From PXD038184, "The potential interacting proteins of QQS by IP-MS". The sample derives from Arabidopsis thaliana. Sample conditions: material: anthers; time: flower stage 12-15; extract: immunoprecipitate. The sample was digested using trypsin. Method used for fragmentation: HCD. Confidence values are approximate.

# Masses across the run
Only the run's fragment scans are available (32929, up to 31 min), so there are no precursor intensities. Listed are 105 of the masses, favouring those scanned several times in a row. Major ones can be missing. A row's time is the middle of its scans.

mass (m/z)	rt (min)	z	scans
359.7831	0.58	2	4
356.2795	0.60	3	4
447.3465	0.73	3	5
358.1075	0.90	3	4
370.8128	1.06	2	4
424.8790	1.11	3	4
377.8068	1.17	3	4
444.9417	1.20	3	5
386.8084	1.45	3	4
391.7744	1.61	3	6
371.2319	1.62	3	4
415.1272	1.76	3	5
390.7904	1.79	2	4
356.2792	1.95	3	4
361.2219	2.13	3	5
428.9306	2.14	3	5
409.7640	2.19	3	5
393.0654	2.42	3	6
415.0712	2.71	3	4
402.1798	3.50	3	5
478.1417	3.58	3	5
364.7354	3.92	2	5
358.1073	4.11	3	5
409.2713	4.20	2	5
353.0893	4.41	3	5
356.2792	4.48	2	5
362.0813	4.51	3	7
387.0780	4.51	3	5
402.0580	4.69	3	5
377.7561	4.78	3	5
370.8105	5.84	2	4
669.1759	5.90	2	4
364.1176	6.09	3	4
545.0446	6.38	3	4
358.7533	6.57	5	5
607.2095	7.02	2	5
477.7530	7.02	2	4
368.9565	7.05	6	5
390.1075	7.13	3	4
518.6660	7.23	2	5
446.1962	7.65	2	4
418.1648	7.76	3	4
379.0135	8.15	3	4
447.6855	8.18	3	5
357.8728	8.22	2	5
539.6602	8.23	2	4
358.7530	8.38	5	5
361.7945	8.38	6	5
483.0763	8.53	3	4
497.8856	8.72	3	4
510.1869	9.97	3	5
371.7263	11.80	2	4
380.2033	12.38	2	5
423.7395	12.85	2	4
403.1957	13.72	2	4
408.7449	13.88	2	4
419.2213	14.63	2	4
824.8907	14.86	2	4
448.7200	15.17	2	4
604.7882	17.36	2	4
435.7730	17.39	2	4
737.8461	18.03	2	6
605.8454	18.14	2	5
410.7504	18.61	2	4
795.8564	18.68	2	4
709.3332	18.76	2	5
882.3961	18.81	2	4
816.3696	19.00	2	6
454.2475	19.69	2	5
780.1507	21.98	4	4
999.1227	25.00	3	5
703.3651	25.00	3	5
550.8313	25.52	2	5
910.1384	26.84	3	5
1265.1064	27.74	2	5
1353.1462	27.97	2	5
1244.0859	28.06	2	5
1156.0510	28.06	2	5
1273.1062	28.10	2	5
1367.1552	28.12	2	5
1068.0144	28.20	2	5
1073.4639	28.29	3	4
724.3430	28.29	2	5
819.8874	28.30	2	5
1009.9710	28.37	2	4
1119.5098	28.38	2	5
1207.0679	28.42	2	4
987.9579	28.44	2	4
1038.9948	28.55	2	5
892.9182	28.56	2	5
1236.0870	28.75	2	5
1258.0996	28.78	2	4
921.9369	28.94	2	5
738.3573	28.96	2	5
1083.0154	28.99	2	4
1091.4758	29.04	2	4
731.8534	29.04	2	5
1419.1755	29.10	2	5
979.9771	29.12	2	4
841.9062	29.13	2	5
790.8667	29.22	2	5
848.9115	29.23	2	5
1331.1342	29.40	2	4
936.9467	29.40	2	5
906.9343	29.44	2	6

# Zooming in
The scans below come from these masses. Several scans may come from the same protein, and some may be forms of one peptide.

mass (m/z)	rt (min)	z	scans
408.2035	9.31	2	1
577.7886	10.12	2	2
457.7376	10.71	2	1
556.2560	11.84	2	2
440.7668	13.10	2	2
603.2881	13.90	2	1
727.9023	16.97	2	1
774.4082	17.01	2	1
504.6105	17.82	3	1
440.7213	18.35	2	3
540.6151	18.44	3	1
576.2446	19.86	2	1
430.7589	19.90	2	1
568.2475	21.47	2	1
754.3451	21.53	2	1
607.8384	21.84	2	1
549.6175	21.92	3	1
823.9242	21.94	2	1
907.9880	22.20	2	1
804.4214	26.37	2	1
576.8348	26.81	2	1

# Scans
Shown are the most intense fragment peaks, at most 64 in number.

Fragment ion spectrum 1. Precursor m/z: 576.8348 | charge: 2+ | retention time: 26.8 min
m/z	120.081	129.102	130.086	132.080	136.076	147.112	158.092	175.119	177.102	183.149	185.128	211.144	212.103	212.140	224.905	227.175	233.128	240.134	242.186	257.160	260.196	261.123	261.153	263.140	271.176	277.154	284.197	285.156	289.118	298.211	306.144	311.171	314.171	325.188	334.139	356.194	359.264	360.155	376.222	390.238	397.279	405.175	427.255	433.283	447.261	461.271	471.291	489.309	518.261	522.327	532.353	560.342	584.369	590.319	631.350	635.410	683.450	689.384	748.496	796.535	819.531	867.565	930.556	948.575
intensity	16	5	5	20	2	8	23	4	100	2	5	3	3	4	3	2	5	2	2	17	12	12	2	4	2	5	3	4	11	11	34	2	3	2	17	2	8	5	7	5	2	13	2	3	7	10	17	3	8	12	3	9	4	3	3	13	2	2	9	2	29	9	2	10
What it could be: {"[Carbamidomethyl]-FEAIIYVLK": "85%"}
Source protein: Elongation factor Tu, chloroplastic (TUFA, P17745)
Assigned peaks:
m/z 120.08: Imm-F
m/z 129.10: y1-H2O
m/z 130.09: y1-NH3
m/z 136.08: Imm-Y
m/z 147.11: y1
m/z 177.10: a1
m/z 185.13: int(AI)
m/z 227.18: int(II)
m/z 242.19: y2-H2O
m/z 260.20: y2
m/z 263.14: int(YV)
m/z 277.15: int(IY)
m/z 298.21: int(AII)
m/z 306.14: a2
m/z 314.17: int(EAI)
m/z 334.14: b2
m/z 359.26: y3
m/z 376.22: int(IYV)
m/z 390.24: int(IIY)
m/z 405.18: b3
m/z 427.26: int(EAII)
m/z 461.27: int(AIIY)
m/z 489.31: int(IIYV)
m/z 518.26: b4
m/z 522.33: y4
m/z 635.41: y5
m/z 748.50: y6
m/z 819.53: y7
m/z 930.56: y8-H2O
m/z 948.58: y8

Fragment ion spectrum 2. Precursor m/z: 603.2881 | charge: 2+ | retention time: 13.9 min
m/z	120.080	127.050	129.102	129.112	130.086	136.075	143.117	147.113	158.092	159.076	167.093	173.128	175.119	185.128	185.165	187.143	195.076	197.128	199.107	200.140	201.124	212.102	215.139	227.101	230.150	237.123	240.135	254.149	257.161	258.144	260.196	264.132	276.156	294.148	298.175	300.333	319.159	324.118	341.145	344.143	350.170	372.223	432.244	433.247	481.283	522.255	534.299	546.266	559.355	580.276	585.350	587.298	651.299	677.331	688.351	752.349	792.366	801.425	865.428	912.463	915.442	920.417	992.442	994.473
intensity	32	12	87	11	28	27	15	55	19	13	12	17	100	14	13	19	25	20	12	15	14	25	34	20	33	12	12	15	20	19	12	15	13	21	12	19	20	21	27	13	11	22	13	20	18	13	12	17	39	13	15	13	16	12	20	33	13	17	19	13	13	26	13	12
What it could be: {"NPELTEEVM[Oxidation]K": "99%"}
Source protein: Long chain acyl-CoA synthetase 1 (LACS1, O22898)
Assigned peaks:
m/z 129.10: y1-H2O
m/z 130.09: y1-NH3
m/z 147.11: y1
m/z 195.08: b2-NH3
m/z 212.10: b2
m/z 230.15: y2-CH4SO
m/z 294.15: y2
m/z 324.12: b3-NH3
m/z 341.15: b3
m/z 522.26: y4
m/z 546.27: y9++
m/z 587.30: y5-CH4SO
m/z 651.30: y5
m/z 688.35: y6-CH4SO
m/z 752.35: y6
m/z 865.43: y7
m/z 994.47: y8

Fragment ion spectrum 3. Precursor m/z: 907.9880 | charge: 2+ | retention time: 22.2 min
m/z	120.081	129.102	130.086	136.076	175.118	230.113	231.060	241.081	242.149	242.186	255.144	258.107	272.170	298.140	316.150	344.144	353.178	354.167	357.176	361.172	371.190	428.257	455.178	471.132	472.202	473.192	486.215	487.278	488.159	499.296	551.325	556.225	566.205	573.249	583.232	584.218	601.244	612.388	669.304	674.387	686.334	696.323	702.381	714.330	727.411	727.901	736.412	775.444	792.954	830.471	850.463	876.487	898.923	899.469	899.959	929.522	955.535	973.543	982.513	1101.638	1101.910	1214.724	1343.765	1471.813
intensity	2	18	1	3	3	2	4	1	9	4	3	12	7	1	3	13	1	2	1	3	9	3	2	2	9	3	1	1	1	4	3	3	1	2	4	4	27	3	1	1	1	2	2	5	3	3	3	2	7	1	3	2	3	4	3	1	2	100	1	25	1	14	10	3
What it could be: {"DDIQELKPTYLAGVPR": "99%"}
Source protein: Long chain acyl-CoA synthetase 1 (LACS1, O22898)
Assigned peaks:
m/z 136.08: Imm-Y
m/z 175.12: y1
m/z 230.11: int(QE-CO)
m/z 231.06: b2
m/z 242.15: int(IQ)
m/z 242.19: int(LK)
m/z 255.14: y2-NH3
m/z 258.11: int(QE)
m/z 272.17: y2
m/z 316.15: a3
m/z 344.14: b3
m/z 353.18: int(IQE-H2O)
m/z 357.18: int(DIQ)
m/z 371.19: int(IQE)
m/z 428.26: y4
m/z 455.18: b4-NH3
m/z 472.20: b4
m/z 486.22: int(DIQE)
m/z 487.28: y9++
m/z 499.30: y5
m/z 551.33: y10++
m/z 573.25: a5
m/z 583.23: b5-H2O
m/z 584.22: b5-NH3
m/z 601.24: b5
m/z 612.39: y6
m/z 686.33: a6
m/z 696.32: b6-H2O
m/z 714.33: b6
m/z 727.41: y13-H2O++
m/z 727.90: y13-NH3++
m/z 736.41: y13++
m/z 775.44: y7
m/z 792.95: y14++
m/z 850.46: y15++
m/z 876.49: y8
m/z 899.47: precursor-NH3++
m/z 955.54: y9-H2O
m/z 973.54: y9
m/z 1101.64: y10
m/z 1214.72: y11
m/z 1343.77: y12
m/z 1471.81: y13

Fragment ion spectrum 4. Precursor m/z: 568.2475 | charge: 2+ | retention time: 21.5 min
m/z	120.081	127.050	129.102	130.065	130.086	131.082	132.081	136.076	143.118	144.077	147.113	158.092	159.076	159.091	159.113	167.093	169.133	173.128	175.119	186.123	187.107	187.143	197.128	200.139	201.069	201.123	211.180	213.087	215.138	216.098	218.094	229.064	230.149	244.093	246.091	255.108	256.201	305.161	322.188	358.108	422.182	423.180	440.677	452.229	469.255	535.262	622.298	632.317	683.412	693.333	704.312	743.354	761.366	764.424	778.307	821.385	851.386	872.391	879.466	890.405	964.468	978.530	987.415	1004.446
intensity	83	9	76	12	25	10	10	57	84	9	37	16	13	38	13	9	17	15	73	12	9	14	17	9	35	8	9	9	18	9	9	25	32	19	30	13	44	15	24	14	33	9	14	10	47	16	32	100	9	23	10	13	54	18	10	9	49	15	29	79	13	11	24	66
What it could be: {"MNEEYFFR": "99%"}
Source protein: Long chain acyl-CoA synthetase 1 (LACS1, O22898)
Assigned peaks:
m/z 120.08: Imm-F
m/z 136.08: Imm-Y
m/z 158.09: y1-NH3
m/z 175.12: y1
m/z 216.10: int(NE-CO)
m/z 218.09: a2
m/z 229.06: b2-NH3
m/z 244.09: int(NE)
m/z 246.09: b2
m/z 305.16: y2-NH3
m/z 322.19: y2
m/z 358.11: b3-NH3
m/z 452.23: y3-NH3
m/z 469.26: y3
m/z 632.32: y4
m/z 743.35: y5-H2O
m/z 761.37: y5
m/z 872.39: y6-H2O
m/z 890.41: y6
m/z 987.42: y7-NH3
m/z 1004.45: y7

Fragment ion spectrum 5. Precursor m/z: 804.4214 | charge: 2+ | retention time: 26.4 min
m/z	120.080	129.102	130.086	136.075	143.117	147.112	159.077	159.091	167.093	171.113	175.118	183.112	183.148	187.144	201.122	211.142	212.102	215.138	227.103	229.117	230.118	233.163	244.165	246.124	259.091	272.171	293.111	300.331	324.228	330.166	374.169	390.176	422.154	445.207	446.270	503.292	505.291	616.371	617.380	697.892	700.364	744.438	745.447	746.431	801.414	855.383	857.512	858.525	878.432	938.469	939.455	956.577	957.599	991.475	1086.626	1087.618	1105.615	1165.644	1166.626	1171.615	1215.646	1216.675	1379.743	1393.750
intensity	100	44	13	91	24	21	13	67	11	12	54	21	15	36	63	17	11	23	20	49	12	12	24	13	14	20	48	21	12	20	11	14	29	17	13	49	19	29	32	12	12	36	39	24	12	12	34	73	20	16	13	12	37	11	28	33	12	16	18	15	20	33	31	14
What it could be: {"EVYEEVLQIGSALR via the M+2 peak": "80%", "EVYEEVLQ[Deamidated]IGSALR via the M+1 peak": "5%"}
The extra dalton could be deamidation or an isotope peak.
Source protein: Long chain acyl-CoA synthetase 1 (LACS1, O22898)
Assigned peaks for the leading candidate:
m/z 136.08: Imm-Y
m/z 175.12: y1
m/z 201.12: a2
m/z 229.12: b2
m/z 374.17: b3-H2O
m/z 422.15: int(YEE)
m/z 446.27: y4
m/z 503.29: y5
m/z 616.37: y6
m/z 744.44: y7
m/z 745.45: y7 isotope
m/z 857.51: y8
m/z 956.58: y9

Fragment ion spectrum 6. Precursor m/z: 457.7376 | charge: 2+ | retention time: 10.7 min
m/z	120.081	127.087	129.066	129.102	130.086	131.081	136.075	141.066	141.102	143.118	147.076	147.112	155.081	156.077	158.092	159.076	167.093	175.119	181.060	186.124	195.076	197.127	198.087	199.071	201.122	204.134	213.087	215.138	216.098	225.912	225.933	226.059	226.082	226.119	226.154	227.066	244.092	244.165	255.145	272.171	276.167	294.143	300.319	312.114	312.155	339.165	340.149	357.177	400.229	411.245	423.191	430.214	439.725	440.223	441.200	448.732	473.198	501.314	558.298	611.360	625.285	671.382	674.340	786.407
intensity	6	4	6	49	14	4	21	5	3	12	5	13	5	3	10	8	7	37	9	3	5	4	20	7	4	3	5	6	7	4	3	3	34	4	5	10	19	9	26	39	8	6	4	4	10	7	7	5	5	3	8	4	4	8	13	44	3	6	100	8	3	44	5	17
What it could be: {"QDITGQPR": "99%"}
Source protein: Heat shock 70 kDa protein 2 (HSP70-2, P22954)
Assigned peaks:
m/z 131.08: int(TG-CO)
m/z 141.07: int(TG-H2O)
m/z 158.09: y1-NH3
m/z 159.08: int(TG)
m/z 175.12: y1
m/z 197.13: int(IT-H2O)
m/z 215.14: int(IT)
m/z 216.10: a2
m/z 226.08: b2-H2O
m/z 226.12: int(QP)
m/z 227.07: b2-NH3
m/z 244.09: b2
m/z 255.15: y2-NH3
m/z 272.17: y2
m/z 339.17: b3-H2O
m/z 340.15: b3-NH3
m/z 357.18: b3
m/z 400.23: y3
m/z 440.22: y4-NH3
m/z 441.20: b4-NH3
m/z 448.73: precursor-H2O++
m/z 558.30: y5
m/z 671.38: y6
m/z 786.41: y7

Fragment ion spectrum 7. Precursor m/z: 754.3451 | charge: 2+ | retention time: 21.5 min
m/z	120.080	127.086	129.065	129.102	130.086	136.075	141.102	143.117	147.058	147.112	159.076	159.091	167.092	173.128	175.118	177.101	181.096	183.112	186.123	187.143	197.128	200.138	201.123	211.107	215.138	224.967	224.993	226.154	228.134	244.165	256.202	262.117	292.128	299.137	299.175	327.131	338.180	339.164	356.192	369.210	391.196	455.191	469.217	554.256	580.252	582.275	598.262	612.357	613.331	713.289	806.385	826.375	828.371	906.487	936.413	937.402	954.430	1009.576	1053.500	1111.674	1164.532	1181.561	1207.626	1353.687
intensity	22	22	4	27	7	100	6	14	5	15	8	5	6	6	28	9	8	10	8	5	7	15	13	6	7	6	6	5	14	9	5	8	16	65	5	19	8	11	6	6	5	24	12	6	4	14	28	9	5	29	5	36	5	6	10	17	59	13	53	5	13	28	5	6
What it could be: {"YYQVQIDEMYR": "99%"}
Source protein: Long chain acyl-CoA synthetase 1 (LACS1, O22898)
Assigned peaks:
m/z 136.08: Imm-Y
m/z 175.12: y1
m/z 200.14: int(QV-CO)
m/z 228.13: int(QV)
m/z 292.13: int(YQ)
m/z 299.14: a2
m/z 327.13: b2
m/z 338.18: y2
m/z 356.19: int(QVQ)
m/z 391.20: int(YQV)
m/z 455.19: b3
m/z 469.22: y3
m/z 554.26: b4
m/z 580.25: y4-H2O
m/z 582.28: y9-H2O++
m/z 598.26: y4
m/z 713.29: y5
m/z 826.38: y6
m/z 936.41: y7-H2O
m/z 937.40: y7-NH3
m/z 954.43: y7
m/z 1053.50: y8
m/z 1164.53: y9-NH3
m/z 1181.56: y9

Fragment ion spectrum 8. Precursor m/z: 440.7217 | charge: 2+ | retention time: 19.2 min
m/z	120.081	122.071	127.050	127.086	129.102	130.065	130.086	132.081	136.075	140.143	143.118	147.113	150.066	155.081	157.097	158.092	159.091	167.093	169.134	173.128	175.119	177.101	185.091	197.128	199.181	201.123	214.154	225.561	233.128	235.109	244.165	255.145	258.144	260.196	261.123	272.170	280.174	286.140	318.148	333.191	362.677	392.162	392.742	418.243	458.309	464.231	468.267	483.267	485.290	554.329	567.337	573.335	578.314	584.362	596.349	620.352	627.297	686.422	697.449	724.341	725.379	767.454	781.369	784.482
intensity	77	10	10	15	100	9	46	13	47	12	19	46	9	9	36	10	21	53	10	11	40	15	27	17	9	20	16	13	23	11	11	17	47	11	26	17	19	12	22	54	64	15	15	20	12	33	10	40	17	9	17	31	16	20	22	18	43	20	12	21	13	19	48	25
What it could be: {"VGPYMWK": "99%"}
Source protein: Long chain acyl-CoA synthetase 1 (LACS1, O22898)
Assigned peaks:
m/z 129.10: a2
m/z 130.09: y1-NH3
m/z 136.08: Imm-Y
m/z 147.11: y1
m/z 157.10: b2
m/z 159.09: Imm-W
m/z 333.19: y2
m/z 362.68: y5++
m/z 392.16: int(PYM)
m/z 464.23: y3
m/z 627.30: y4
m/z 724.34: y5
m/z 781.37: y6

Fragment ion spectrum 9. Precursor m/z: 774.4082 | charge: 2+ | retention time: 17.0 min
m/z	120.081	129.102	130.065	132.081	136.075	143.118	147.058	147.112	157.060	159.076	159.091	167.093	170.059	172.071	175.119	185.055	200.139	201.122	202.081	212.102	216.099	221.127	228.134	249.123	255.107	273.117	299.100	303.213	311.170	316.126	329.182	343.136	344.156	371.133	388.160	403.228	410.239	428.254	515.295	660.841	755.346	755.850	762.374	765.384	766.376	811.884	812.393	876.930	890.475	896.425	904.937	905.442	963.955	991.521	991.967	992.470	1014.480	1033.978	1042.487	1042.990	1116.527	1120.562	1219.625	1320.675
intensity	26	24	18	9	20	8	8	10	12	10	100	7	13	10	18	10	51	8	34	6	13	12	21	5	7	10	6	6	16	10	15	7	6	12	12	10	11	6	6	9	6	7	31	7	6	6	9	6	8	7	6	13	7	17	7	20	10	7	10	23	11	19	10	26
What it could be: {"[Carbamidomethyl]-AVTVETKPFDVER": "60%"}
Source protein: Long chain acyl-CoA synthetase 1 (LACS1, O22898), if the peptide is right
Assigned peaks:
m/z 120.08: Imm-F
m/z 175.12: y1
m/z 200.14: a2
m/z 228.13: b2
m/z 311.17: b3-H2O
m/z 329.18: b3
m/z 403.23: y3
m/z 410.24: b4-H2O
m/z 428.25: b4
m/z 660.84: y11++
m/z 762.37: y6
m/z 890.48: y7
m/z 991.52: y8
m/z 1120.56: y9
m/z 1219.63: y10
m/z 1320.68: y11

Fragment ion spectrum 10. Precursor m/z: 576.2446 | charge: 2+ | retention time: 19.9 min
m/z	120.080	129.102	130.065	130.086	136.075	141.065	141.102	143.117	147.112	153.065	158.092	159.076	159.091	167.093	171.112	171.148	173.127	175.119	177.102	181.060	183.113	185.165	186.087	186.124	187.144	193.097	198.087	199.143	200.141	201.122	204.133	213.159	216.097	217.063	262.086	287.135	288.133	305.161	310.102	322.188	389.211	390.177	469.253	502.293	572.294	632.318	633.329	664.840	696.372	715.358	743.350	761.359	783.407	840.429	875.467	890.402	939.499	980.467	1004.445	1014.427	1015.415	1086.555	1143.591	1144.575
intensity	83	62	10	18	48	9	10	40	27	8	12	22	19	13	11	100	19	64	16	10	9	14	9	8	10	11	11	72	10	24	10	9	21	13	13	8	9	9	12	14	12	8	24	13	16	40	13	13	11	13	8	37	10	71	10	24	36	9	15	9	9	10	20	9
Against scan 4, this peptide measures about 15.99 Da heavier. The peaks in common include scan 4's y1, y2, y3, y4, y5, y6 and y7. Moved by the same mass: that scan's b2 to 262.09.
What it could be: {"M[Oxidation]NEEYFFR": "99%"}
Source protein: Long chain acyl-CoA synthetase 1 (LACS1, O22898)
Assigned peaks:
m/z 120.08: Imm-F
m/z 136.08: Imm-Y
m/z 158.09: y1-NH3
m/z 175.12: y1
m/z 198.09: b2-CH4SO
m/z 262.09: b2
m/z 305.16: y2-NH3
m/z 322.19: y2
m/z 469.25: y3
m/z 632.32: y4
m/z 743.35: y5-H2O
m/z 761.36: y5
m/z 890.40: y6
m/z 1004.45: y7

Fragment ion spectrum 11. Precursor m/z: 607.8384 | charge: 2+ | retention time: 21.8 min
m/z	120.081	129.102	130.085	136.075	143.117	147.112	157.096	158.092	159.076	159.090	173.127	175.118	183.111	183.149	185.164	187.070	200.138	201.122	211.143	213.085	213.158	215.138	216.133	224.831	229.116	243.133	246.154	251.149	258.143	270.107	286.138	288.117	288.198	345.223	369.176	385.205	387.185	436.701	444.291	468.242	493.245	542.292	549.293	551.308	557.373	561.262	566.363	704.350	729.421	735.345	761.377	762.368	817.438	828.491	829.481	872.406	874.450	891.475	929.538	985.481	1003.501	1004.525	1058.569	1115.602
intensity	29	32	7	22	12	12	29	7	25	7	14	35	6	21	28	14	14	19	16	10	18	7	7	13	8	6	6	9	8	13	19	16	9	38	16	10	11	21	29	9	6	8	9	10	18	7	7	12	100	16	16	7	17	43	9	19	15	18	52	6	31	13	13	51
What it could be: {"VGETVD[Carbamidomethyl]LVGLR": "90%"}
Source protein: Elongation factor Tu, chloroplastic (TUFA, P17745)
Assigned peaks:
m/z 129.10: a2
m/z 157.10: b2
m/z 158.09: y1-NH3
m/z 159.08: int(GE-CO)
m/z 173.13: int(TV-CO)
m/z 175.12: y1
m/z 183.11: int(TV-H2O)
m/z 185.16: int(LV-CO)
m/z 187.07: int(GE)
m/z 201.12: int(TV)
m/z 213.16: int(LV)
m/z 258.14: a3
m/z 270.11: int(GET-H2O)
m/z 286.14: b3
m/z 288.12: int(GET)
m/z 288.20: y2
m/z 345.22: y3
m/z 369.18: b4-H2O
m/z 385.21: int(VD[Carbamidomethyl]L)
m/z 387.19: b4
m/z 444.29: y4
m/z 468.24: b5-H2O
m/z 549.29: y10-H2O++
m/z 557.37: y5
m/z 729.42: y6
m/z 828.49: y7
m/z 929.54: y8
m/z 1058.57: y9
m/z 1115.60: y10

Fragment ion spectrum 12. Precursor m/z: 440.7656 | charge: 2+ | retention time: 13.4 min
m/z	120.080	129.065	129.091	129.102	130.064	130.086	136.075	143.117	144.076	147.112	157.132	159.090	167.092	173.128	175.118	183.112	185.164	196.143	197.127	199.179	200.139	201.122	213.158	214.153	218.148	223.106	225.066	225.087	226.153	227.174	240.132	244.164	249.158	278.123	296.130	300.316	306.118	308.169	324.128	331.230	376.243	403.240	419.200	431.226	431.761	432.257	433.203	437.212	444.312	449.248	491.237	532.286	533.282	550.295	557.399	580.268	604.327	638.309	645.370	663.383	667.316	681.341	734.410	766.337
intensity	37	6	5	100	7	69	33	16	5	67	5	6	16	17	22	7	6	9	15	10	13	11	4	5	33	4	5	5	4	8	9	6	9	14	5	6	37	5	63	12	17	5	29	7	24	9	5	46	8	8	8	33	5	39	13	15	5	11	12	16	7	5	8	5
What it could be: {"EH[Carbamidomethyl]ILLAK": "75%"}
Source protein: Elongation factor Tu, chloroplastic (TUFA, P17745), if the peptide is right
Assigned peaks:
m/z 129.10: y1-H2O
m/z 130.09: y1-NH3
m/z 147.11: y1
m/z 199.18: int(IL-CO)
m/z 200.14: y2-H2O
m/z 201.12: y2-NH3
m/z 218.15: y2
m/z 227.17: int(IL)
m/z 296.13: a2
m/z 306.12: b2-H2O
m/z 308.17: int(H[Carbamidomethyl]I)
m/z 324.13: b2
m/z 331.23: y3
m/z 376.24: y6++
m/z 419.20: b3-H2O
m/z 431.76: precursor-H2O++
m/z 437.21: b3
m/z 444.31: y4
m/z 532.29: b4-H2O
m/z 550.30: b4
m/z 557.40: y5
m/z 645.37: b5-H2O
m/z 663.38: b5
m/z 734.41: b6

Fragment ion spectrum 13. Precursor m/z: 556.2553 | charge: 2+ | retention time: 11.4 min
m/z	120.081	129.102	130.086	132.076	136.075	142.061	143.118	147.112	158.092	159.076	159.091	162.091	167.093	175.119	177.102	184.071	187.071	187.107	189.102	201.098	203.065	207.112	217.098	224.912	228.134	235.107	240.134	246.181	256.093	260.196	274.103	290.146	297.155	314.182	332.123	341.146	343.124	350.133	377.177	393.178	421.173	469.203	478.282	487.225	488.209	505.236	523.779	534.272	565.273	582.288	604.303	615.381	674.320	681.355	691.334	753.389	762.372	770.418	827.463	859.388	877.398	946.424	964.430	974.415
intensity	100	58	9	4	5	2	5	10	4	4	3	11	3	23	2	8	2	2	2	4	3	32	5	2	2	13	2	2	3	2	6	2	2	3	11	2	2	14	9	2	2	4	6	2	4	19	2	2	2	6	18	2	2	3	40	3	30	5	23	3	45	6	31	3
What it could be: {"FSDASVQSDR": "99%"}
Source protein: Heat shock 70 kDa protein 2 (HSP70-2, P22954)
Assigned peaks:
m/z 120.08: Imm-F
m/z 158.09: y1-NH3
m/z 159.08: int(AS)
m/z 175.12: y1
m/z 187.07: int(DA)
m/z 187.11: int(SV)
m/z 203.07: int(SD)
m/z 207.11: a2
m/z 217.10: b2-H2O
m/z 228.13: int(VQ)
m/z 235.11: b2
m/z 256.09: int(SDA-H2O)
m/z 274.10: int(SDA)
m/z 290.15: y2
m/z 332.12: b3-H2O
m/z 350.13: b3
m/z 377.18: y3
m/z 393.18: a4
m/z 421.17: b4
m/z 487.23: y4-H2O
m/z 488.21: y4-NH3
m/z 505.24: y4
m/z 604.30: y5
m/z 691.33: y6
m/z 762.37: y7
m/z 859.39: y8-H2O
m/z 877.40: y8
m/z 946.42: y9-H2O
m/z 964.43: y9

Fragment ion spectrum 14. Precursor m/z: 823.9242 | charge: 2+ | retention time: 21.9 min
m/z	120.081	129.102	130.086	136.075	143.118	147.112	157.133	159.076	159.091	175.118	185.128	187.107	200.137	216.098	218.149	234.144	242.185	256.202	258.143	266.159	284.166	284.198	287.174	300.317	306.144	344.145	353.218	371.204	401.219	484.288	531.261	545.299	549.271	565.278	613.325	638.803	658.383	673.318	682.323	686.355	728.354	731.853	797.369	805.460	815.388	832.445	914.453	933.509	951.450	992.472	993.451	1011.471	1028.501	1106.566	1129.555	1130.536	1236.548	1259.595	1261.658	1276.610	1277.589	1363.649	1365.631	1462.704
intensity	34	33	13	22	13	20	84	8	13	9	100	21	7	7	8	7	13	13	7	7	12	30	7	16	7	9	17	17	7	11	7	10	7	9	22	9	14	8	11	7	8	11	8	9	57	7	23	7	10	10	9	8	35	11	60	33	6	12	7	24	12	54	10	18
What it could be: {"AIVSFTNVSDELSHK": "99%"}
Source protein: Long chain acyl-CoA synthetase 1 (LACS1, O22898)
Assigned peaks:
m/z 120.08: Imm-F
m/z 129.10: y1-H2O
m/z 130.09: y1-NH3
m/z 147.11: y1
m/z 157.13: a2
m/z 185.13: b2
m/z 187.11: int(VS)
m/z 216.10: int(TN)
m/z 256.20: a3
m/z 266.16: y2-H2O
m/z 284.20: b3
m/z 353.22: b4-H2O
m/z 371.20: y3
m/z 484.29: y4
m/z 565.28: y10++
m/z 613.33: y5
m/z 638.80: y11++
m/z 673.32: y12-H2O++
m/z 682.32: y12++
m/z 728.35: y6
m/z 731.85: y13++
m/z 797.37: y7-H2O
m/z 815.39: y7
m/z 832.45: b8
m/z 914.45: y8
m/z 1011.47: y9-NH3
m/z 1028.50: y9
m/z 1129.56: y10
m/z 1259.60: b12-NH3
m/z 1276.61: y11
m/z 1363.65: b13
m/z 1462.70: y13

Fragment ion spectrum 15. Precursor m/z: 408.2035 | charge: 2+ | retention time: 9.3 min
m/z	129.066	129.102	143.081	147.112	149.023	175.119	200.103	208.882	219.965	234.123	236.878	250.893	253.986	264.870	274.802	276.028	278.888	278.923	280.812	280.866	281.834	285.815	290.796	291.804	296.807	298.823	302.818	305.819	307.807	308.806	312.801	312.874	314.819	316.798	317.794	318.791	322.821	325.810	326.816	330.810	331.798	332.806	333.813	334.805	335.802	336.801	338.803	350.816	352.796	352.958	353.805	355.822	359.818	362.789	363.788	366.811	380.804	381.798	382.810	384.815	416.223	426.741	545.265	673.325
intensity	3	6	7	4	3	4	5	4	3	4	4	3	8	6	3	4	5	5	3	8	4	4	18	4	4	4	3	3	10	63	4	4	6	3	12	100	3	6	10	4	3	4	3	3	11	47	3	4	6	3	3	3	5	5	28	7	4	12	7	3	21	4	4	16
What it could be: {"AAGAEPGSR": "90%"}
Source protein: Long chain acyl-CoA synthetase 1 (LACS1, O22898)
Assigned peaks:
m/z 143.08: b2
m/z 175.12: y1
m/z 200.10: b3
m/z 416.22: y4
m/z 545.27: y5
m/z 673.33: y7

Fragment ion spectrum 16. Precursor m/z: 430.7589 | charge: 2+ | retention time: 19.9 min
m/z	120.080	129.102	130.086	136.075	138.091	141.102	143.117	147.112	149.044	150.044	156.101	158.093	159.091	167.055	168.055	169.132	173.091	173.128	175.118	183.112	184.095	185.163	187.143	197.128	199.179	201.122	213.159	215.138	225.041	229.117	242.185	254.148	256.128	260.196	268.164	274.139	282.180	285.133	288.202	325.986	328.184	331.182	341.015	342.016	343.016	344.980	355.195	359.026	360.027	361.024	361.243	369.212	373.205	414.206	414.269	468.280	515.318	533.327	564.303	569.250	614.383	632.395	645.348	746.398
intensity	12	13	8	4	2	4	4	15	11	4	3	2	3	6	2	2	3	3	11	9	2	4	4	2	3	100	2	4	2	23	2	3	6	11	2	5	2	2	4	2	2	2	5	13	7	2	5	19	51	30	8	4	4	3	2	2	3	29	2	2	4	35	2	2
What it could be: {"DLVTATLK": "95%"}
Source protein: Long chain acyl-CoA synthetase 1 (LACS1, O22898)
Assigned peaks:
m/z 129.10: y1-H2O
m/z 130.09: y1-NH3
m/z 147.11: y1
m/z 173.09: int(TA)
m/z 185.16: int(LV-CO)
m/z 187.14: int(TL-CO)
m/z 197.13: int(TL-H2O)
m/z 201.12: a2
m/z 213.16: int(LV)
m/z 215.14: int(TL)
m/z 229.12: b2
m/z 242.19: y2-H2O
m/z 256.13: int(TAT-H2O)
m/z 260.20: y2
m/z 274.14: int(TAT)
m/z 328.18: b3
m/z 361.24: y3
m/z 373.21: int(VTAT)
m/z 414.27: y4-H2O
m/z 515.32: y5-H2O
m/z 533.33: y5
m/z 614.38: y6-H2O
m/z 632.40: y6

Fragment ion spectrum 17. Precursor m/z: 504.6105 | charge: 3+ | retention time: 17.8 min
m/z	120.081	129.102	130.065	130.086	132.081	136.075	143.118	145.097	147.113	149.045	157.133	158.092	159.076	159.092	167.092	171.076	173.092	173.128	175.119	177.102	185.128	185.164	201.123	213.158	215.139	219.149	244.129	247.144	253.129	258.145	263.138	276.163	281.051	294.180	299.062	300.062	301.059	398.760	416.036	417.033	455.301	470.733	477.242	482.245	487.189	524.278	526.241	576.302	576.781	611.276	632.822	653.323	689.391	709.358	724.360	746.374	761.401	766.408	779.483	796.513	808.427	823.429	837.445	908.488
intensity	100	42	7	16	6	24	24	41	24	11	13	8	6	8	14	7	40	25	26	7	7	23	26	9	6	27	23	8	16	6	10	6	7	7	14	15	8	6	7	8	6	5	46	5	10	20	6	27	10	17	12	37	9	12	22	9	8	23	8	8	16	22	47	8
What it could be: {"STVH[Carbamidomethyl]EIVLVGGSTR": "45%", "STVHE[Carbamidomethyl]IVLVGGSTR": "20%", "[Carbamidomethyl]-STVHEIVLVGGSTR": "5%"}
The fragments leave the site open.
Source protein: Heat shock 70 kDa protein 2 (HSP70-2, P22954), if the peptide is right
Assigned peaks for the leading candidate:
m/z 158.09: y1-NH3
m/z 171.08: b2-H2O
m/z 175.12: y1
m/z 276.16: y2
m/z 477.24: y5
m/z 576.30: y6
m/z 611.28: b5
m/z 689.39: y7
m/z 724.36: b6
m/z 823.43: b7

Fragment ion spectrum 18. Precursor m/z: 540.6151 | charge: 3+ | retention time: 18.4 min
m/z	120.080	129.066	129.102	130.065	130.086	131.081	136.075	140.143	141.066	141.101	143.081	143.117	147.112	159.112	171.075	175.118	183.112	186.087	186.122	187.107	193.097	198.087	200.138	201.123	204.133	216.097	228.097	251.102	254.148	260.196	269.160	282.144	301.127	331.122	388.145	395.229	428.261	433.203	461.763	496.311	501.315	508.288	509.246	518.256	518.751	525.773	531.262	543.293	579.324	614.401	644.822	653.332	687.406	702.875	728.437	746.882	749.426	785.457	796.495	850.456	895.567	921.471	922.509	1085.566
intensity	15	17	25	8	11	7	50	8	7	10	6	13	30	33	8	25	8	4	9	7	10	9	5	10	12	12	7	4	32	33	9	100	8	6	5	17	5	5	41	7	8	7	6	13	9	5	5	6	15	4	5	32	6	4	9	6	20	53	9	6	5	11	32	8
What it could be: {"GASVGYYHGNLNVLR": "99%"}
Source protein: Long chain acyl-CoA synthetase 1 (LACS1, O22898)
Assigned peaks:
m/z 129.07: b2
m/z 136.08: Imm-Y
m/z 175.12: y1
m/z 198.09: b3-H2O
m/z 216.10: b3
m/z 461.76: y8++
m/z 501.32: y4
m/z 543.29: y9++
m/z 614.40: y5
m/z 644.82: y11-NH3++
m/z 653.33: y11++
m/z 702.88: y12++
m/z 728.44: y6
m/z 785.46: y7
m/z 922.51: y8
m/z 1085.57: y9

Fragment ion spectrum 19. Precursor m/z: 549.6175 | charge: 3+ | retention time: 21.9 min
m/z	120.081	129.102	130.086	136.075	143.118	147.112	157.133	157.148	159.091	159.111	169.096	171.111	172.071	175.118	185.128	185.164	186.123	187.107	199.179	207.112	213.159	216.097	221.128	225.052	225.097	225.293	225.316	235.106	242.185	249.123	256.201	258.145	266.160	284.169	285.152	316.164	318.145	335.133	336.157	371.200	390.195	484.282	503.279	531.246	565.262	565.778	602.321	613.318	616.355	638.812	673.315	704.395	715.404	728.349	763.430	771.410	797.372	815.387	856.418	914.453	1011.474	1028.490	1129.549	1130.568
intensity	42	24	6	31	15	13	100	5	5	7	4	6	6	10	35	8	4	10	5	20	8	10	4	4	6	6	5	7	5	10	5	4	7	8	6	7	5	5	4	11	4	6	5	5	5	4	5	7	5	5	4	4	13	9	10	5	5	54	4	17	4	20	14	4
The same neutral mass as scan 14, at another charge and at about the same time. Shared peaks include scan 14's y4, y5, y6, y7, y8, y9, y10 and y11++.
What it could be: {"AIVSFTNVSDELSHK": "99%"}
Source protein: Long chain acyl-CoA synthetase 1 (LACS1, O22898)
Assigned peaks:
m/z 120.08: Imm-F
m/z 129.10: y1-H2O
m/z 130.09: y1-NH3
m/z 147.11: y1
m/z 157.13: a2
m/z 159.11: int(VS-CO)
m/z 169.10: int(VS-H2O)
m/z 185.13: b2
m/z 185.16: int(IV-CO)
m/z 187.11: int(VS)
m/z 207.11: int(SF-CO)
m/z 213.16: int(IV)
m/z 216.10: int(TN)
m/z 221.13: int(FT-CO)
m/z 225.10: int(SH)
m/z 235.11: int(SF)
m/z 249.12: int(FT)
m/z 256.20: a3
m/z 266.16: y2-H2O
m/z 284.17: y2
m/z 371.20: y3
m/z 484.28: y4
m/z 613.32: y5
m/z 638.81: y11++
m/z 673.32: y12-H2O++
m/z 728.35: y6
m/z 797.37: y7-H2O
m/z 815.39: y7
m/z 914.45: y8
m/z 1011.47: y9-NH3
m/z 1028.49: y9
m/z 1129.55: y10

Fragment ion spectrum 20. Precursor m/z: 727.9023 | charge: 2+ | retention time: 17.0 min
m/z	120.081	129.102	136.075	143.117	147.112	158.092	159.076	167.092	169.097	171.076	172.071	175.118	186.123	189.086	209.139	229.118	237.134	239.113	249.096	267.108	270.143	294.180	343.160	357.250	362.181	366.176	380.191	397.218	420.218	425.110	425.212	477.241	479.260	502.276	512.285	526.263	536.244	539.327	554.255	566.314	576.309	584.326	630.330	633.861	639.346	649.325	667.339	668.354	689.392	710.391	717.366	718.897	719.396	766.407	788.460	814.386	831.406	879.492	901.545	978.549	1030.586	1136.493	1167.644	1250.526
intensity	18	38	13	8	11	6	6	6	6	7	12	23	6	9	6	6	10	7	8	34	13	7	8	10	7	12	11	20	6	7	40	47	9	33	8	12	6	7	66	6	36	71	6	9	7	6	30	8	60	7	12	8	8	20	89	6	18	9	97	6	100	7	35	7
What it could be: {"STVHEIVLVGGSTR": "99%"}
Source protein: Heat shock 70 kDa protein 2 (HSP70-2, P22954)
Assigned peaks:
m/z 158.09: y1-NH3
m/z 171.08: b2-H2O
m/z 175.12: y1
m/z 189.09: b2
m/z 209.14: int(VH-CO)
m/z 237.13: int(VH)
m/z 239.11: int(HE-CO)
m/z 249.10: int(HE-H2O)
m/z 267.11: int(HE)
m/z 270.14: b3-H2O
m/z 362.18: int(HEI-H2O)
m/z 366.18: int(VHE)
m/z 380.19: int(HEI)
m/z 397.22: a4
m/z 420.22: y4
m/z 425.21: b4
m/z 477.24: y5
m/z 479.26: int(VHEI)
m/z 526.26: a5
m/z 536.24: b5-H2O
m/z 554.26: b5
m/z 576.31: y6
m/z 584.33: y11++
m/z 633.86: y12++
m/z 639.35: a6
m/z 649.33: b6-H2O
m/z 667.34: b6
m/z 689.39: y7
m/z 718.90: precursor-H2O++
m/z 719.40: precursor-H2O++ isotope
m/z 766.41: b7
m/z 788.46: y8
m/z 879.49: b8
m/z 901.55: y9
m/z 1030.59: y10
m/z 1167.64: y11

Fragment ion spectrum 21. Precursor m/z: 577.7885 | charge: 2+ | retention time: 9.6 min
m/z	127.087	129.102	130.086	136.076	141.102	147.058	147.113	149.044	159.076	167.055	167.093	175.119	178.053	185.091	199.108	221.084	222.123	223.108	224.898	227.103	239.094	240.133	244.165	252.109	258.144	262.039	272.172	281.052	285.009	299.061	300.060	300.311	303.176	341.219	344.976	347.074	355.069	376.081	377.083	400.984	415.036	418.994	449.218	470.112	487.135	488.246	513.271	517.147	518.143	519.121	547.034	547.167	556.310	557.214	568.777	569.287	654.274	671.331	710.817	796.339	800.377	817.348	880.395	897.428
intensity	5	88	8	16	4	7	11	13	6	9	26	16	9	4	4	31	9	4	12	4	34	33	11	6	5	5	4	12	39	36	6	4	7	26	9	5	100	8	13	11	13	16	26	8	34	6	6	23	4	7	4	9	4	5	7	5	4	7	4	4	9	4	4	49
What it could be: {"EKPEDTNPPK": "99%"}
Source protein: Long chain acyl-CoA synthetase 1 (LACS1, O22898)
Assigned peaks:
m/z 129.10: y1-H2O
m/z 130.09: y1-NH3
m/z 147.11: y1
m/z 240.13: b2-H2O
m/z 244.17: y2
m/z 258.14: b2
m/z 341.22: y3
m/z 449.22: y8++
m/z 513.27: y9++
m/z 556.31: y5
m/z 568.78: precursor-H2O++
m/z 654.27: int(PEDTNP)
m/z 671.33: y6
m/z 796.34: b7-H2O
m/z 800.38: y7
m/z 880.40: y8-NH3
m/z 897.43: y8

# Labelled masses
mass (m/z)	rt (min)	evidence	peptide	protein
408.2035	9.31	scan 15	AAGAEPGSR	LACS1
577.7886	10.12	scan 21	EKPEDTNPPK	LACS1
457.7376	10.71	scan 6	QDITGQPR	HSP70-2
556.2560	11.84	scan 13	FSDASVQSDR	HSP70-2
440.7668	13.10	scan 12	EH[Carbamidomethyl]ILLAK (uncertain)	TUFA, if the peptide is right
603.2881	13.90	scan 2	NPELTEEVM[Oxidation]K	LACS1
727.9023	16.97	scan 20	STVHEIVLVGGSTR	HSP70-2
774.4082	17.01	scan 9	[Carbamidomethyl]-AVTVETKPFDVER (uncertain)	LACS1, if the peptide is right
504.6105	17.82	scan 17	STVH[Carbamidomethyl]EIVLVGGSTR (only a guess)	HSP70-2, if the peptide is right
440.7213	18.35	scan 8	VGPYMWK	LACS1
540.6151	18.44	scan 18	GASVGYYHGNLNVLR	LACS1
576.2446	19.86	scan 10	M[Oxidation]NEEYFFR	LACS1
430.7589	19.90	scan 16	DLVTATLK	LACS1
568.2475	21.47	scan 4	MNEEYFFR	LACS1
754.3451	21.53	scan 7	YYQVQIDEMYR	LACS1
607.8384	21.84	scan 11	VGETVD[Carbamidomethyl]LVGLR	TUFA
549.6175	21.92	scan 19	AIVSFTNVSDELSHK	LACS1
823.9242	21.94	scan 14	AIVSFTNVSDELSHK	LACS1
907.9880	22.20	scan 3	DDIQELKPTYLAGVPR	LACS1
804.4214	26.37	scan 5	EVYEEVLQIGSALR via the M+2 peak (uncertain)	LACS1
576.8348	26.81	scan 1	[Carbamidomethyl]-FEAIIYVLK	TUFA

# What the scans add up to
- Scans 1 and 11: 2 peptides of Elongation factor Tu, chloroplastic (TUFA, P17745). These scans cover residues 316-326 and 382-390 of its 476 residues. Scan 12 may belong here too.
- Scans 2, 3, 4, 5, 7, 8, 10, 14, 15, 16, 18, 19 and 21: 11 peptides of Long chain acyl-CoA synthetase 1 (LACS1, O22898). These scans cover residues 71-77, 81-103, 175-189, 209-218, 282-289, 291-321, 482-491, 627-634 and 643-653 of its 660 residues. Scan 9 may belong here too.
- Scans 6, 13 and 20: 3 peptides of Heat shock 70 kDa protein 2 (HSP70-2, P22954). These scans cover residues 81-90, 257-264 and 335-348 of its 653 residues. Scan 17 may belong here too.